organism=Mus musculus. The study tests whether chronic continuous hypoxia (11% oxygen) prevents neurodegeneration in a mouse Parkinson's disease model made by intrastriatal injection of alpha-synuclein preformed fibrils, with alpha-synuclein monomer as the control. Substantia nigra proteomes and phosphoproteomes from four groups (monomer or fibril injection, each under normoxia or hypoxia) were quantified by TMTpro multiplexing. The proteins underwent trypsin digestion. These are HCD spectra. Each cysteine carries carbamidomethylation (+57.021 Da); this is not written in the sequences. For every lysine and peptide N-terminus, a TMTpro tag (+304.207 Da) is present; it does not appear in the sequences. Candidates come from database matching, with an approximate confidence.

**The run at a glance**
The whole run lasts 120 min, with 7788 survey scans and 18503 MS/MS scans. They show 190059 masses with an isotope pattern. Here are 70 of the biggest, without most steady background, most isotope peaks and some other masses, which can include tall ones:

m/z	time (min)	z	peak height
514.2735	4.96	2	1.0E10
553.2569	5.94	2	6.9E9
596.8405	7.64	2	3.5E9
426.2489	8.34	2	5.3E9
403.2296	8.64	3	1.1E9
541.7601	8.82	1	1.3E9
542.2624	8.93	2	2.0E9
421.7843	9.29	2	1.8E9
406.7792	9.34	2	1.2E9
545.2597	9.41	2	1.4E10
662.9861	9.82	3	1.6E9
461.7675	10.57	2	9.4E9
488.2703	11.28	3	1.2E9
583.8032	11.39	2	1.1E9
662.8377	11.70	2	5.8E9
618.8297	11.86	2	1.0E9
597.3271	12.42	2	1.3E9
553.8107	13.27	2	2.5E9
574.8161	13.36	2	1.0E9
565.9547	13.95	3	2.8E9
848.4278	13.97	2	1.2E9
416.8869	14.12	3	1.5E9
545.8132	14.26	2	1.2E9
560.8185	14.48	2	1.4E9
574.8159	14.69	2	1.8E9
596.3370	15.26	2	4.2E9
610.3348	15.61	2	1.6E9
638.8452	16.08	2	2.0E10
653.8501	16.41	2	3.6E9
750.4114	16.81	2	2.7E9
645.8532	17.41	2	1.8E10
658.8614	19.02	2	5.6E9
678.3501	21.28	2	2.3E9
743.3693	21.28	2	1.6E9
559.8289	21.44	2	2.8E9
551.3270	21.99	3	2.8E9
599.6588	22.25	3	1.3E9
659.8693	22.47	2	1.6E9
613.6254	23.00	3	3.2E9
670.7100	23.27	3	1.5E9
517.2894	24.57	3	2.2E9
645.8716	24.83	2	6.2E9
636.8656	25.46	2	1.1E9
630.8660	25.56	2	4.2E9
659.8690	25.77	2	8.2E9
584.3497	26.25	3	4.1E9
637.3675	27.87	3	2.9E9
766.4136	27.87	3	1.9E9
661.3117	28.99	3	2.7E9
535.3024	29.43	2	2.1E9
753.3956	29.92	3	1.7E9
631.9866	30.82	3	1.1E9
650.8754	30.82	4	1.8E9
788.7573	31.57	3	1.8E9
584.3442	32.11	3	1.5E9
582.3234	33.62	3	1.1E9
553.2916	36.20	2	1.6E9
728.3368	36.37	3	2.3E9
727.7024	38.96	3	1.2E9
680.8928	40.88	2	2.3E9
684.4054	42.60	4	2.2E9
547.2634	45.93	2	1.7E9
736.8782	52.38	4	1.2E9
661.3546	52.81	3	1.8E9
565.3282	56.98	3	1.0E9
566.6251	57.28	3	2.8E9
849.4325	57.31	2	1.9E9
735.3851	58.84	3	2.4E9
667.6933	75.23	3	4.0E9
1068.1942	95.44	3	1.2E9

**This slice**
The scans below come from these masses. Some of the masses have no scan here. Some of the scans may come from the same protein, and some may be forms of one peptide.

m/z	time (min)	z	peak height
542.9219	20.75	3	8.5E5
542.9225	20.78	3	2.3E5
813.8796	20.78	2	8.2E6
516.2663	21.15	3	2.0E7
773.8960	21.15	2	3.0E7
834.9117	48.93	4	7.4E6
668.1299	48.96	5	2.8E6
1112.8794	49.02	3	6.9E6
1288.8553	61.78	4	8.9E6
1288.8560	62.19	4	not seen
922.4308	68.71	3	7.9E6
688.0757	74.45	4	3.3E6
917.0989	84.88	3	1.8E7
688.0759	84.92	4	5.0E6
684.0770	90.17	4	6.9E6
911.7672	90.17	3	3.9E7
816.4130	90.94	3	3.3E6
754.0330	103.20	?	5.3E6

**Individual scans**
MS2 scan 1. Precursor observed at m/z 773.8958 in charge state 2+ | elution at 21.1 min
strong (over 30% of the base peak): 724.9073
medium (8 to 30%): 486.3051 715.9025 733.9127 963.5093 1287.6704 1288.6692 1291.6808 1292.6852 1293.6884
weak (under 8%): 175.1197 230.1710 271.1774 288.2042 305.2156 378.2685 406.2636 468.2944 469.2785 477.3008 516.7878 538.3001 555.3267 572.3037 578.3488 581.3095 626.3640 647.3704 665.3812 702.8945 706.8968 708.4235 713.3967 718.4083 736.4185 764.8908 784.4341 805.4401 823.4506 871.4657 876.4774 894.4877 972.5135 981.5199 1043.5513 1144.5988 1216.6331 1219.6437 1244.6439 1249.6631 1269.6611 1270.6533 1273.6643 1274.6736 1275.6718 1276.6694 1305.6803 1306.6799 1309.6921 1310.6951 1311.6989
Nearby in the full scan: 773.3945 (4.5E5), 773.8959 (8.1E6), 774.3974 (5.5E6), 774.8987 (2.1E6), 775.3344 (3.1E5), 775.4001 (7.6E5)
Best hit: TATSASAS(+79.97)PTLR
Probability correct: 99%
Source protein: Auxilin (Dnajc6, Q80TZ3)
Peak assignments: parent-H3PO4²⁺ 724.9073, y4 486.3051, b8-H3PO4 963.5093, y1 175.1197, y11-H3PO4 1043.5513, b1 406.2636, b5 736.4185, b6 823.4506, y10-H3PO4 972.5135, b2 477.3008, b3 578.3488, b4 665.3812, y9-H3PO4 871.4657, y2 288.2042, y4-NH3 469.2785, y4-H2O 468.2944, y6-H3PO4 626.3640, y8-H3PO4 784.4341, b7 894.4877, y5-H3PO4 555.3267, y7-H3PO4 713.3967, tag ion 305.2156, parent-H2O²⁺ 764.8908, y2-NH3 271.1774, b6-H2O 805.4401, a1 378.2685, b7-H2O 876.4774, b5-H2O 718.4083, a5 708.4235, b4-H2O 647.3704

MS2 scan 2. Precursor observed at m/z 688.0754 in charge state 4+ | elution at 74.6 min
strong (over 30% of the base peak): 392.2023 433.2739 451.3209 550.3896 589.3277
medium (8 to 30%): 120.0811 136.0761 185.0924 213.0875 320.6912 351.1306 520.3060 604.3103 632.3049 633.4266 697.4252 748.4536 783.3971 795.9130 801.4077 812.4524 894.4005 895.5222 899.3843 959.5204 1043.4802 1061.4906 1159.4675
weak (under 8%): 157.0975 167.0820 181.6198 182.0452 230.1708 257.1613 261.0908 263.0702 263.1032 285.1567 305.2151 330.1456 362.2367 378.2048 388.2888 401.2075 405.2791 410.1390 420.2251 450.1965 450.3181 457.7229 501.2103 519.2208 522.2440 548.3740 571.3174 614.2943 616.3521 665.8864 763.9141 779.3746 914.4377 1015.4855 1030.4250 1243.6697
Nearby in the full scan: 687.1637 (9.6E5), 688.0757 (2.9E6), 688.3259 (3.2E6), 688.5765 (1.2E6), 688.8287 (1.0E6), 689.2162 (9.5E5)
Best hit: GASS(+79.97)PDMEPSYGGGLFDM(+15.99)VK
Probability correct: 98%
Source protein: Auxilin (Dnajc6, Q80TZ3)
Peak assignments: y1 451.3209, b2 433.2739, b4-H3PO4 589.3277, y2 550.3896, b6 899.3843, imm(F) 120.0811, y4 812.4524, y4-CH4SO 748.4536, imm(Y) 136.0761, int. PD 213.0875, y5-CH4SO 895.5222, b8 1159.4675, y3-CH4SO 633.4266, int. PS 185.0924, b6-H3PO4 801.4077, y5 959.5204, y3 697.4252, y12²⁺ 795.9130, b8-H3PO4 1061.4906, b3 520.3060, int. DM(+15.99) 263.0702, b1 362.2367, tag ion 305.2151, int. PS-H2O 167.0820, int. FDM(+15.99) 410.1390, a2 405.2791, int. ME 261.0908, y12-CH4SO²⁺ 763.9141, int. PS-CO 157.0975, int. FD 263.1032, int. PSYGGG 519.2208, b7 1030.4250, y9 1243.6697, int. GGGL 285.1567

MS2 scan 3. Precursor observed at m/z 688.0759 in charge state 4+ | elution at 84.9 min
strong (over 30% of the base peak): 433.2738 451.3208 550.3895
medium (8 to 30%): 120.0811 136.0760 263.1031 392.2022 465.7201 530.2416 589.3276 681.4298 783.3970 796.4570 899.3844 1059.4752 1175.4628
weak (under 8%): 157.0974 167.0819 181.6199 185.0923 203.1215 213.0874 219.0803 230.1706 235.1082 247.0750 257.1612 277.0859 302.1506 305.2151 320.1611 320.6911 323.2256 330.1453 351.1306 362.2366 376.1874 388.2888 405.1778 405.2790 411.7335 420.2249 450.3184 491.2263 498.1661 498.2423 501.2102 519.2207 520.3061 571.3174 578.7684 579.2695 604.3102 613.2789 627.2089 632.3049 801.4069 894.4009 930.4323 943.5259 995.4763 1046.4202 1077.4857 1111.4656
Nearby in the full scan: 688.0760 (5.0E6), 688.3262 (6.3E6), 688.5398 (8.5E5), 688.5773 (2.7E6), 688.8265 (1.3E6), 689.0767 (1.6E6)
The same precursor as scan 2, but 10 min later. A modification may sit on another residue here, which would move the fragments between the two sites. Shared peaks include that scan's b1, b2, b3, b6, y1 and y2.
Best hit: GASS(+79.97)PDM(+15.99)EPSYGGGLFDMVK
Probability correct: 99%
Source protein: Auxilin (Dnajc6, Q80TZ3)
Peak assignments: y1 451.3208, y2 550.3895, b2 433.2738, imm(F) 120.0811, b4-H3PO4 589.3276, b8 1175.4628, y4 796.4570, y3 681.4298, imm(Y) 136.0760, b6 899.3844, int. FD 263.1031, int. PSYGGG 519.2207, b8-H3PO4 1077.4857, tag ion 305.2151, b1 362.2366, b3 520.3061, y5 943.5259, int. PS 185.0923, a2 405.2790, b7 1046.4202, int. PS-H2O 167.0819, int. DM-CO 219.0803, int. PS-CO 157.0974, int. PD 213.0874, b6-H3PO4 801.4069, int. M(+15.99)E 277.0859, int. PSYG 405.1778, b8-CH4SO 1111.4656, int. DM 247.0750, int. LFD 376.1874, int. FD-CO 235.1082

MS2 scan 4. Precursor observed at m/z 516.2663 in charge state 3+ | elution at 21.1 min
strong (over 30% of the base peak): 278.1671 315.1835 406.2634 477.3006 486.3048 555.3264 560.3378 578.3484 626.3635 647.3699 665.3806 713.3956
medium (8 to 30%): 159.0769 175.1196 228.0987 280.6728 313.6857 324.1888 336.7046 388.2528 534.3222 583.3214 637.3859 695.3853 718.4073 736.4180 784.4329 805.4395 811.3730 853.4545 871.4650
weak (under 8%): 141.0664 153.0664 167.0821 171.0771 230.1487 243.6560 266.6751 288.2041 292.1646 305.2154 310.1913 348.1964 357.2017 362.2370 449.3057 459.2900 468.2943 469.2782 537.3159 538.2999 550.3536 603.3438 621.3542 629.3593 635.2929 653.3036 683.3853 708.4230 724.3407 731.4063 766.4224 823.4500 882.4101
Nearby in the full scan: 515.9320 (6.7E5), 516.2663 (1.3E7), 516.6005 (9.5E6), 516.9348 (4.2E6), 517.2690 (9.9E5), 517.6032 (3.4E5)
The same neutral mass as scan 1, in a different charge state and at about the same time. Recurring here: that scan's b2, b3, b4, b5, b6, y1, y2 and y4.
Best hit: TATSASAS(+79.97)PTLR
Probability correct: 99%
Source protein: Auxilin (Dnajc6, Q80TZ3)
Peak assignments: y7-H3PO4 713.3956, y4 486.3048, b2 477.3006, b4-H2O 647.3699, y6-H3PO4 626.3635, b4 665.3806, b1 406.2634, b3 578.3484, y5-H3PO4 555.3264, b3-H2O 560.3378, y5-H3PO4²⁺ 278.1671, y8-H3PO4 784.4329, y9-H3PO4 871.4650, b5 736.4180, y1 175.1196, y6-H3PO4²⁺ 313.6857, y7 811.3730, int. SA 159.0769, b6-H2O 805.4395, a4 637.3859, b5-H2O 718.4073, a2 449.3057, y5 653.3036, a3 550.3536, b2-H2O 459.2900, a5 708.4230, y2 288.2041, y4-NH3 469.2782, y4²⁺ 243.6560, b6 823.4500, y4-H2O 468.2943, tag ion 305.2154, y7-H3PO4²⁺ 357.2017, y5-H2O 635.2929, y6 724.3407, y8 882.4101, int. SA-H2O 141.0664

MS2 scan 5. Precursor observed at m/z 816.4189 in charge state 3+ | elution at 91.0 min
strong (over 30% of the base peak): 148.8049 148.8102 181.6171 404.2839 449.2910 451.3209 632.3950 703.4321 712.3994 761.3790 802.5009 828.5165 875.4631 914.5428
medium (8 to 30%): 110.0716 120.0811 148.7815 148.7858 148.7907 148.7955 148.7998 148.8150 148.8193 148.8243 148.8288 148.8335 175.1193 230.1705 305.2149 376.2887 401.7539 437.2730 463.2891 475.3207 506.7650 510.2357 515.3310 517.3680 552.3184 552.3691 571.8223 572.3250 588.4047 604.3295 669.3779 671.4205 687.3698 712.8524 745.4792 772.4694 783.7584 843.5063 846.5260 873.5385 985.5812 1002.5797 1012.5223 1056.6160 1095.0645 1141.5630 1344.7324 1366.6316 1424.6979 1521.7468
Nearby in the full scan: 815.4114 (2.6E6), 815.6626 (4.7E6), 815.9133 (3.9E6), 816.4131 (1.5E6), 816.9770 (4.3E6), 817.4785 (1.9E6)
Best hit: VIDLT(+79.97)PPWEHYCTK
Probability correct: 99%
Source protein: Auxilin (Dnajc6, Q80TZ3)
Peak assignments: b5-H3PO4 828.5165, y9²⁺ 761.3790, b3 632.3950, b1 404.2839, y1 451.3209, y3 712.3994, y4 875.4631, y5 1012.5223, parent-H3PO4³⁺ 783.7584, imm(H) 110.0716, y2 552.3691, b2 517.3680, tag ion 305.2149, y5²⁺ 506.7650, y8²⁺ 712.8524, int. PPWE 510.2357, b4 745.4792, a1 376.2887, y6 1141.5630, y8 1424.6979, y9 1521.7468

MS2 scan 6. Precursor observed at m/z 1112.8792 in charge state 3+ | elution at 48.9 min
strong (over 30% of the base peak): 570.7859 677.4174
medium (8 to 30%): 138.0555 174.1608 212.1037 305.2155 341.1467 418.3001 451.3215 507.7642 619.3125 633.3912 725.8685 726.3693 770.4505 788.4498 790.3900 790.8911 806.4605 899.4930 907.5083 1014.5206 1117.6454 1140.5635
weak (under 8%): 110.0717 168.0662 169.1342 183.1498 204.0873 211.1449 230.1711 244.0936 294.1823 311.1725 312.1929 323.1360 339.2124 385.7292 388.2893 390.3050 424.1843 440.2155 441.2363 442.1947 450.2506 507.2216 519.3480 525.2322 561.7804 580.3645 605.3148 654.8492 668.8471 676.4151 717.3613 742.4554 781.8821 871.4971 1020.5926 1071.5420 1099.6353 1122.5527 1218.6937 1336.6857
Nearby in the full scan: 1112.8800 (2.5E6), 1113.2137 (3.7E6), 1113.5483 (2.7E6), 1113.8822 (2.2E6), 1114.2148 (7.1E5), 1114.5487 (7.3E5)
Best hit: ITNHEDGS(+79.97)PVNEPNETTPLTEPEK
Probability correct: 99%
Source protein: Neural cell adhesion molecule 2 (Ncam2, O35136)
Peak assignments: y3 677.4174, b8-H3PO4²⁺ 570.7859, y1 451.3215, y7 1117.6454, b8-H3PO4 1140.5635, b3 633.3912, y5 907.5083, int. NEP 341.1467, b1 418.3001, b6 1014.5206, b4 770.4505, y4 806.4605, int. PN 212.1037, b5 899.4930, b12-H3PO4²⁺ 13C 790.8911, tag ion 305.2155, b11-H3PO4²⁺ 13C 726.3693, b9-H3PO4²⁺ 619.3125, y4-H2O 788.4498, b6²⁺ 507.7642, b11-H3PO4²⁺ 725.8685, b12-H3PO4²⁺ 790.3900, b5²⁺ 450.2506, int. PL-CO 183.1498, a4 742.4554, b2 519.3480, y2 580.3645, imm(H) 110.0717, int. PL 211.1449, int. NE 244.0936, b10-H3PO4²⁺ 668.8471, a1 390.3050, int. NEP-H2O 323.1360, b4²⁺ 385.7292, int. TPL 312.1929, int. TPL-H2O 294.1823, int. PVNE 440.2155, b7 1071.5420, int. PVN 311.1725, int. PLTE 441.2363, int. PNET 442.1947, y7-H2O 1099.6353, b10-H3PO4 1336.6857, y6 1020.5926, y3²⁺ 339.2124, a5 871.4971, y8 1218.6937

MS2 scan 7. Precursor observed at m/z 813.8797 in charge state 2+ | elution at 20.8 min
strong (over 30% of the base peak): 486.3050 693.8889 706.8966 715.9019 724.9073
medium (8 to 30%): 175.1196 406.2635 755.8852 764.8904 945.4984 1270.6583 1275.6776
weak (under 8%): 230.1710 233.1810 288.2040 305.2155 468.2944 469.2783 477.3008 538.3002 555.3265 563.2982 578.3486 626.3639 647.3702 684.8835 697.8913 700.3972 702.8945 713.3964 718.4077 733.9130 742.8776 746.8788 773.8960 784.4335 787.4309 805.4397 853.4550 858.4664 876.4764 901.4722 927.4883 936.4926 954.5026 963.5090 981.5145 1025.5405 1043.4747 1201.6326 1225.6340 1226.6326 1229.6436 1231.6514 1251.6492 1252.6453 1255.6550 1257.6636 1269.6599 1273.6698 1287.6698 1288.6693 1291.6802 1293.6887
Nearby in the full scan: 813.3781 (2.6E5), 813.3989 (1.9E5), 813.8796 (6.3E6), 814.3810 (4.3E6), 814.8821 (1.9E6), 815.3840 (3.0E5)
Against scan 4, this peptide measures about 79.97 Da heavier. The peaks in common include scan 4's b1, b2, b3, y1, y2 and y4.
Best hit: TATS(+79.97)ASAS(+79.97)PTLR
Probability correct: 98%
Source protein: Auxilin (Dnajc6, Q80TZ3)
Peak assignments: y4 486.3050, parent-H3PO4²⁺ 764.8904, y1 175.1196, b1 406.2635, y8-H3PO4 784.4335, b4-H3PO4 647.3702, b2 477.3008, y6-H3PO4 626.3639, b5-H3PO4 718.4077, y5-H3PO4 555.3265, y2 288.2040, b3 578.3486, y7-H3PO4 713.3964, y4-H2O 468.2944, tag ion 305.2155, y4-NH3 469.2783, b8-H3PO4 1043.4747, b6-H3PO4 805.4397, b7-H3PO4 876.4764

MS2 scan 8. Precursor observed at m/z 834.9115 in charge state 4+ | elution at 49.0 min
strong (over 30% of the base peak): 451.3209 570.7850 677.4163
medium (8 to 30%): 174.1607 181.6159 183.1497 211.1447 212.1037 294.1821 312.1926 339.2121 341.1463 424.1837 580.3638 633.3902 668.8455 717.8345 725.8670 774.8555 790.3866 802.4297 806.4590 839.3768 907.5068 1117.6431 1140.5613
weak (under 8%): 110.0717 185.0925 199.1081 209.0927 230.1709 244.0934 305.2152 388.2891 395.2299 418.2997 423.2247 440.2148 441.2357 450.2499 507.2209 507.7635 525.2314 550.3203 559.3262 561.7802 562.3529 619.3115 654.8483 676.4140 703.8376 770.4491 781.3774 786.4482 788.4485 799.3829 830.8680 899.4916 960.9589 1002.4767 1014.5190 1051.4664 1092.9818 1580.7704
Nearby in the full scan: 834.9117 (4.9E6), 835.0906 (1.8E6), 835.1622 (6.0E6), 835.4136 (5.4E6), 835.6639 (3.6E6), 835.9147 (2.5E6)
Same neutral mass as scan 6, in a different charge state and at about the same time. Recurring here: scan 6's b6²⁺, y1, y2, y3, y3²⁺, y4, y5 and y7.
Best hit: ITNHEDGS(+79.97)PVNEPNETTPLTEPEK
Probability correct: 99%
Source protein: Neural cell adhesion molecule 2 (Ncam2, O35136)
Peak assignments: y3 677.4163, b8-H3PO4²⁺ 570.7850, y1 451.3209, y3²⁺ 339.2121, b12²⁺ 839.3768, b12-H3PO4²⁺ 790.3866, int. TPL-H2O 294.1821, b8-H3PO4 1140.5613, y2 580.3638, int. PL-CO 183.1497, int. NEP 341.1463, y5 907.5068, b11-H3PO4²⁺ 725.8670, int. PL 211.1447, y7 1117.6431, b11²⁺ 774.8555, int. PN 212.1037, int. TPL 312.1926, y4 806.4590, b10²⁺ 717.8345, b10-H3PO4²⁺ 668.8455, b3 633.3902, b6 1014.5190, b9-H3PO4²⁺ 619.3115, tag ion 305.2152, b4 770.4491, b6²⁺ 507.7635, y4-H2O 788.4485, b5²⁺ 450.2499, int. PLTE 441.2357, y7²⁺ 559.3262, b5 899.4916, int. TP 199.1081, b1 418.2997, int. NE 244.0934, int. PVNE 440.2148, b12-NH3²⁺ 830.8680, y7-H2O²⁺ 550.3203, y2-H2O 562.3529, imm(H) 110.0717, b16-NH3²⁺ 1051.4664

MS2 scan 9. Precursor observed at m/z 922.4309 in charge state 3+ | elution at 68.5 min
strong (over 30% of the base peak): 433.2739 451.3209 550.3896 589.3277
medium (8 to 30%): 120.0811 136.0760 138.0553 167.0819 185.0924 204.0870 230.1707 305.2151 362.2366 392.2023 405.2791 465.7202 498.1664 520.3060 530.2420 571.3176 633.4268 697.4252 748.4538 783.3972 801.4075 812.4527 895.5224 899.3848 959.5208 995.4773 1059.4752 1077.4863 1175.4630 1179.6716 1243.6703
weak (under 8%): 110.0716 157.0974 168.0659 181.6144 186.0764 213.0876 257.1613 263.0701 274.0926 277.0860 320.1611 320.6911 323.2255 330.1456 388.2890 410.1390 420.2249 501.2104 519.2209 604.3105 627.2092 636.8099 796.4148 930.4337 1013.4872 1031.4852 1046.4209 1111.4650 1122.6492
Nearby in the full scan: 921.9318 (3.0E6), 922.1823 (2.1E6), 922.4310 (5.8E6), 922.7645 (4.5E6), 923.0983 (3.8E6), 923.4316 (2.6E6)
Against scan 3, this peptide measures about 16.00 Da heavier. Recurring here: scan 3's b1, b2, b3, b6, b7, b8, y1 and y2. Moved by the same mass: that scan's y3 to 697.4252, y4 to 812.4527, y5 to 959.5208.
Best hit: GASS(+79.97)PDM(+15.99)EPSYGGGLFDM(+15.99)VK
Probability correct: 99%
Source protein: Auxilin (Dnajc6, Q80TZ3)
Peak assignments: y1 451.3209, b4-H3PO4 589.3277, b2 433.2739, y2 550.3896, y4 812.4527, y4-CH4SO 748.4538, y5-CH4SO 895.5224, b8 1175.4630, y3-CH4SO 633.4268, y5 959.5208, b6 899.3848, y3 697.4252, b3 520.3060, imm(Y) 136.0760, tag ion 305.2151, b1 362.2366, int. PS-H2O 167.0819, int. PS 185.0924, b8-H3PO4 1077.4863, y9-CH4SO 1179.6716, a2 405.2791, imm(F) 120.0811, b6-H3PO4 801.4075, y9 1243.6703, b8-CH4SO 1111.4650, b7 1046.4209, int. PS-CO 157.0974, int. FDM(+15.99) 410.1390, int. M(+15.99)E 277.0860, int. PSYGGG 519.2209, y16-NH3²⁺ 1031.4852, int. DM(+15.99) 263.0701, int. PD 213.0876, y8-CH4SO 1122.6492

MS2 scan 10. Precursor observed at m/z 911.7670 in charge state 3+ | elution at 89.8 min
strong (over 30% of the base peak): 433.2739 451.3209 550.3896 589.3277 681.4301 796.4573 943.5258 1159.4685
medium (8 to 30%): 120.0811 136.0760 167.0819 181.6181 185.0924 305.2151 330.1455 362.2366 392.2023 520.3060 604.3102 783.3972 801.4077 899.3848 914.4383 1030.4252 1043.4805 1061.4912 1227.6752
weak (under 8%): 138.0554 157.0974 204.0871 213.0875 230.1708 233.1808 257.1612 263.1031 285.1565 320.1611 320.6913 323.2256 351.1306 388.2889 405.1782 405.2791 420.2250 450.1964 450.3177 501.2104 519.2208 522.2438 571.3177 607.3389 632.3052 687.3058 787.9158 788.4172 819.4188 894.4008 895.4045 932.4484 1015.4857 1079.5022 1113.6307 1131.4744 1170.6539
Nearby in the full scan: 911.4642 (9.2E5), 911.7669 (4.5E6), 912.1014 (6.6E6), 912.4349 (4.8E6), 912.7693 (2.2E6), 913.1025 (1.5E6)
Compared with scan 2, this peptide measures about 15.99 Da lighter. Recurring here: scan 2's b1, b2, b3, b6, b7, b8, y1 and y2. Moved by the same mass, divided by the ion's charge: scan 2's y3 to 681.4301, y4 to 796.4573, y5 to 943.5258, y9 to 1227.6752, y12²⁺ to 787.9158.
Best hit: GASS(+79.97)PDMEPSYGGGLFDMVK
Probability correct: 98%
Source protein: Auxilin (Dnajc6, Q80TZ3)
Peak assignments: y1 451.3209, b4-H3PO4 589.3277, y2 550.3896, b8 1159.4685, y4 796.4573, y3 681.4301, y5 943.5258, b2 433.2739, b6 899.3848, b8-H3PO4 1061.4912, imm(Y) 136.0760, b6-H3PO4 801.4077, imm(F) 120.0811, b7 1030.4252, y9 1227.6752, int. PS 185.0924, tag ion 305.2151, b3 520.3060, int. PS-H2O 167.0819, b1 362.2366, y16-NH3²⁺ 1015.4857, int. PD 213.0875, int. PS-CO 157.0974, int. PSYGGG 519.2208, b7-H3PO4 932.4484, y12²⁺ 13C 788.4172, a2 405.2791, y7 1113.6307, a8 1131.4744, y8 1170.6539, int. GGGL 285.1565, int. FD 263.1031, b4 687.3058, int. PSYG 405.1782, y12²⁺ 787.9158

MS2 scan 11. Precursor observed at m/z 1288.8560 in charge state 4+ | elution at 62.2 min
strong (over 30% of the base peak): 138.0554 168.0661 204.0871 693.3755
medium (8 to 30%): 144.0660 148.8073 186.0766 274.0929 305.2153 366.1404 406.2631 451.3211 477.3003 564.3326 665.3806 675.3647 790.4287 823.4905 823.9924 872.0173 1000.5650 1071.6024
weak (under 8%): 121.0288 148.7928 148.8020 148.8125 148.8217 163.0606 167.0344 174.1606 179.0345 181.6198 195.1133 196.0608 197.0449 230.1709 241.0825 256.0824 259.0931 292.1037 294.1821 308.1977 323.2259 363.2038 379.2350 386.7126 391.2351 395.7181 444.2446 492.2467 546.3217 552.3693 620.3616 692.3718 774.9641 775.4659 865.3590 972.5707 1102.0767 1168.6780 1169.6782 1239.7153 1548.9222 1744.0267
Best hit: TASEPPLAPPVS(+79.97)EEEDEEEEEEEDDNEPPPVIAPRPEHTK
Probability correct: 90%
Source protein: Serine/threonine-protein kinase PAK 3 (Pak3, Q61036)
Peak assignments: b4 693.3755, y13²⁺ 872.0173, b8 1071.6024, b5 790.4287, b3 564.3326, b7 1000.5650, y12²⁺ 13C 823.9924, a4 665.3806, y12²⁺ 823.4905, y1 451.3211, b1 406.2631, b4-H2O 675.3647, b2 477.3003, tag ion 305.2153, int. PPLA 379.2350, y11²⁺ 13C 775.4659, y8²⁺ 620.3616, int. PPV 294.1821, a7 972.5707, y11²⁺ 774.9641, y8 1239.7153, y2 552.3693, int. PPL 308.1977, y7 13C 1169.6782, y7 1168.6780, b3-H2O 546.3217, int. PPPV 391.2351, y11 1548.9222

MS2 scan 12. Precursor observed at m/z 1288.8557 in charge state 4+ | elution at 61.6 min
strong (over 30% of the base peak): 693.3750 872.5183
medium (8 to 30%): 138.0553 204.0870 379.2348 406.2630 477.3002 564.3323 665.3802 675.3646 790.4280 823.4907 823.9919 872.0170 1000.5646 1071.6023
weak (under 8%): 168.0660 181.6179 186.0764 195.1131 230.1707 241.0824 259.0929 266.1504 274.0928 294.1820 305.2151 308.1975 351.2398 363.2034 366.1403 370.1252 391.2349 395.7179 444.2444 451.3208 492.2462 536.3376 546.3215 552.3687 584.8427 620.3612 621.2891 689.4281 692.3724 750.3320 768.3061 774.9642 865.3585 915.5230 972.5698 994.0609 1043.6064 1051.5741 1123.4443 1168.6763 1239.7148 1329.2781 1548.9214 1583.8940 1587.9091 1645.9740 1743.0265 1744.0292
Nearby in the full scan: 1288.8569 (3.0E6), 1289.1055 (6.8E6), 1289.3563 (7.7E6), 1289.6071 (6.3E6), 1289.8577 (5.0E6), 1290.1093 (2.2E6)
Same precursor as scan 11. Shared peaks include scan 11's y1, y2, y8, y8²⁺, y11, y11²⁺, y12²⁺ and y13²⁺.
Best hit: TASEPPLAPPVS(+79.97)EEEDEEEEEEEDDNEPPPVIAPRPEHTK
Probability correct: 90%
Source protein: Serine/threonine-protein kinase PAK 3 (Pak3, Q61036)
Peak assignments: b4 693.3750, y13²⁺ 13C 872.5183, y13²⁺ 872.0170, b8 1071.6023, y12²⁺ 13C 823.9919, b7 1000.5646, b3 564.3323, y12²⁺ 823.4907, a4 665.3802, b5 790.4280, b2 477.3002, b4-H2O 675.3646, int. PPLA 379.2348, b1 406.2630, y11²⁺ 774.9642, y8²⁺ 620.3612, a7 972.5698, int. PPV 294.1820, y1 451.3208, int. PPL 308.1975, y8 1239.7148, int. PP 195.1131, tag ion 305.2151, b3-H2O 546.3215, int. EE-H2O 241.0824, y11 1548.9214, y13 13C 1744.0292, y7²⁺ 584.8427, int. EE 259.0929, y12 1645.9740, a8 1043.6064, y2 552.3687, y3 689.4281, y5 915.5230, int. PPPV 391.2349, y13 1743.0265, a3 536.3376, int. APP 266.1504

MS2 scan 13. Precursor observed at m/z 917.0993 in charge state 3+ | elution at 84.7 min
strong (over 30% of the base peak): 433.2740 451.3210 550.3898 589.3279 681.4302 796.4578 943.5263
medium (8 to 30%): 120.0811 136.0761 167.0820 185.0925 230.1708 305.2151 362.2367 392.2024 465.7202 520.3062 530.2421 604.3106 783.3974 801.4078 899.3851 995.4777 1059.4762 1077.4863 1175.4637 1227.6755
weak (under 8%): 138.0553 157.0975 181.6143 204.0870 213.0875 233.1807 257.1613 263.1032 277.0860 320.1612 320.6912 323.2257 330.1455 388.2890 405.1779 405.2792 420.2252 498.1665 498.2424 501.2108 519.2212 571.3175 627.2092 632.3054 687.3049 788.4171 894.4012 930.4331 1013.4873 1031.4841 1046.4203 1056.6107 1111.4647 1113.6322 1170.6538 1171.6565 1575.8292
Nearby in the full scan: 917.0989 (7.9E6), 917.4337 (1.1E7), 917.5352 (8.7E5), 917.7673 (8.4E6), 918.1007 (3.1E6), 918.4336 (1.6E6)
The same neutral mass as scan 3, in a different charge state and at about the same time. Recurring here: that scan's b6, b7, b8, y1, y2, y3, y4 and y5.
Best hit: GASS(+79.97)PDM(+15.99)EPSYGGGLFDMVK
Probability correct: 98%
Source protein: Auxilin (Dnajc6, Q80TZ3)
Peak assignments: y1 451.3210, b2 433.2740, b4-H3PO4 589.3279, y2 550.3898, y4 796.4578, y3 681.4302, y5 943.5263, b8 1175.4637, b6 899.3851, imm(Y) 136.0761, y9 1227.6755, b8-H3PO4 1077.4863, int. PS 185.0925, b3 520.3062, b1 362.2367, tag ion 305.2151, b6-H3PO4 801.4078, int. PS-H2O 167.0820, imm(F) 120.0811, a2 405.2792, b7 1046.4203, b8-CH4SO 1111.4647, int. PSYGGG 519.2212, int. PS-CO 157.0975, y6 1056.6107, y7 1113.6322, y8 13C 1171.6565, int. FD 263.1032, y8 1170.6538, int. M(+15.99)E 277.0860, int. PD 213.0875, int. PSYG 405.1779, b4 687.3049

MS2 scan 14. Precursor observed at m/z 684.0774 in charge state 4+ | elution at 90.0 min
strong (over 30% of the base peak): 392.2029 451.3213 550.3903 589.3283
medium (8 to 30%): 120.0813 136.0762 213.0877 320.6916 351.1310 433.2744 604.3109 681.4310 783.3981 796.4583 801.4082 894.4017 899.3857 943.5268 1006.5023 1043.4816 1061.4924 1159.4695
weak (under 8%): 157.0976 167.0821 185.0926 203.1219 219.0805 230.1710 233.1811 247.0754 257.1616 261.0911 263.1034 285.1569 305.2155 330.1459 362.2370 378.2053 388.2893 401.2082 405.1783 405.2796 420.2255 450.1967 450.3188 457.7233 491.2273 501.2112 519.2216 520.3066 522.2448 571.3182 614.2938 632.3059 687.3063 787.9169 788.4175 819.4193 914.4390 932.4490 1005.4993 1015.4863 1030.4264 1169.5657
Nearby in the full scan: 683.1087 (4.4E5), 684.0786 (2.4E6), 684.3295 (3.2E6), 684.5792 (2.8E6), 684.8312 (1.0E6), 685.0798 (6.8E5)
The same neutral mass as scan 10, at another charge and at about the same time. Recurring here: that scan's b7, b8, y1, y2, y3, y4, y5 and y12²⁺.
Best hit: GASS(+79.97)PDMEPSYGGGLFDMVK
Probability correct: 98%
Source protein: Auxilin (Dnajc6, Q80TZ3)
Peak assignments: y1 451.3213, y2 550.3903, b4-H3PO4 589.3283, b2 433.2744, b6 899.3857, imm(F) 120.0813, y4 796.4583, y3 681.4310, imm(Y) 136.0762, b8 1159.4695, b8-H3PO4 1061.4924, int. PD 213.0877, y5 943.5268, b6-H3PO4 801.4082, int. FD 263.1034, int. PS 185.0926, b3 520.3066, b1 362.2370, int. PSYGGG 519.2216, y12²⁺ 13C 788.4175, tag ion 305.2155, int. PS-H2O 167.0821, b7 1030.4264, int. ME 261.0911, a2 405.2796, int. DM-CO 219.0805, int. PS-CO 157.0976, b4 687.3063, y12²⁺ 787.9169, b7-H3PO4 932.4490, int. DM 247.0754, int. PSYG 405.1783, y16-NH3²⁺ 1015.4863, int. GGGL 285.1569

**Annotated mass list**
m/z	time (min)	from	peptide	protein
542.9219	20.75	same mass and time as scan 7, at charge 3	TATS(+79.97)ASAS(+79.97)PTLR	Dnajc6
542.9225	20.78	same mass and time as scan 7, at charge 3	TATS(+79.97)ASAS(+79.97)PTLR	Dnajc6
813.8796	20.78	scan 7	TATS(+79.97)ASAS(+79.97)PTLR	Dnajc6
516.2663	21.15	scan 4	TATSASAS(+79.97)PTLR	Dnajc6
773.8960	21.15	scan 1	TATSASAS(+79.97)PTLR	Dnajc6
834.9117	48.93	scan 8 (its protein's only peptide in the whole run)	ITNHEDGS(+79.97)PVNEPNETTPLTEPEK	Ncam2 (rests on one peptide)
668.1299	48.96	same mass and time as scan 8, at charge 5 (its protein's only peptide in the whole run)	ITNHEDGS(+79.97)PVNEPNETTPLTEPEK	Ncam2 (rests on one peptide)
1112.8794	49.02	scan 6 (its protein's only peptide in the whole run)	ITNHEDGS(+79.97)PVNEPNETTPLTEPEK	Ncam2 (rests on one peptide)
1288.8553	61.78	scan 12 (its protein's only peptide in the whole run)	TASEPPLAPPVS(+79.97)EEEDEEEEEEEDDNEPPPVIAPRPEHTK	Pak3 (rests on one peptide)
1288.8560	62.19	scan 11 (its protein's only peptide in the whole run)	TASEPPLAPPVS(+79.97)EEEDEEEEEEEDDNEPPPVIAPRPEHTK	Pak3 (rests on one peptide)
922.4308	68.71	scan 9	GASS(+79.97)PDM(+15.99)EPSYGGGLFDM(+15.99)VK	Dnajc6
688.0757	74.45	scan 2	GASS(+79.97)PDMEPSYGGGLFDM(+15.99)VK	Dnajc6
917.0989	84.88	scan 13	GASS(+79.97)PDM(+15.99)EPSYGGGLFDMVK	Dnajc6
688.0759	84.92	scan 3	GASS(+79.97)PDM(+15.99)EPSYGGGLFDMVK	Dnajc6
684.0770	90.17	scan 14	GASS(+79.97)PDMEPSYGGGLFDMVK	Dnajc6
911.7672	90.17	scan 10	GASS(+79.97)PDMEPSYGGGLFDMVK	Dnajc6
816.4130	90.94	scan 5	VIDLT(+79.97)PPWEHYCTK	Dnajc6
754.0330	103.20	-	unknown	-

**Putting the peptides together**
- Scans 1, 2, 3, 4, 5, 7, 9, 10, 13 and 14: 3 peptides of Auxilin (Dnajc6, Q80TZ3). These scans cover residues 33-52, 396-409 and 588-599 of its 938 residues.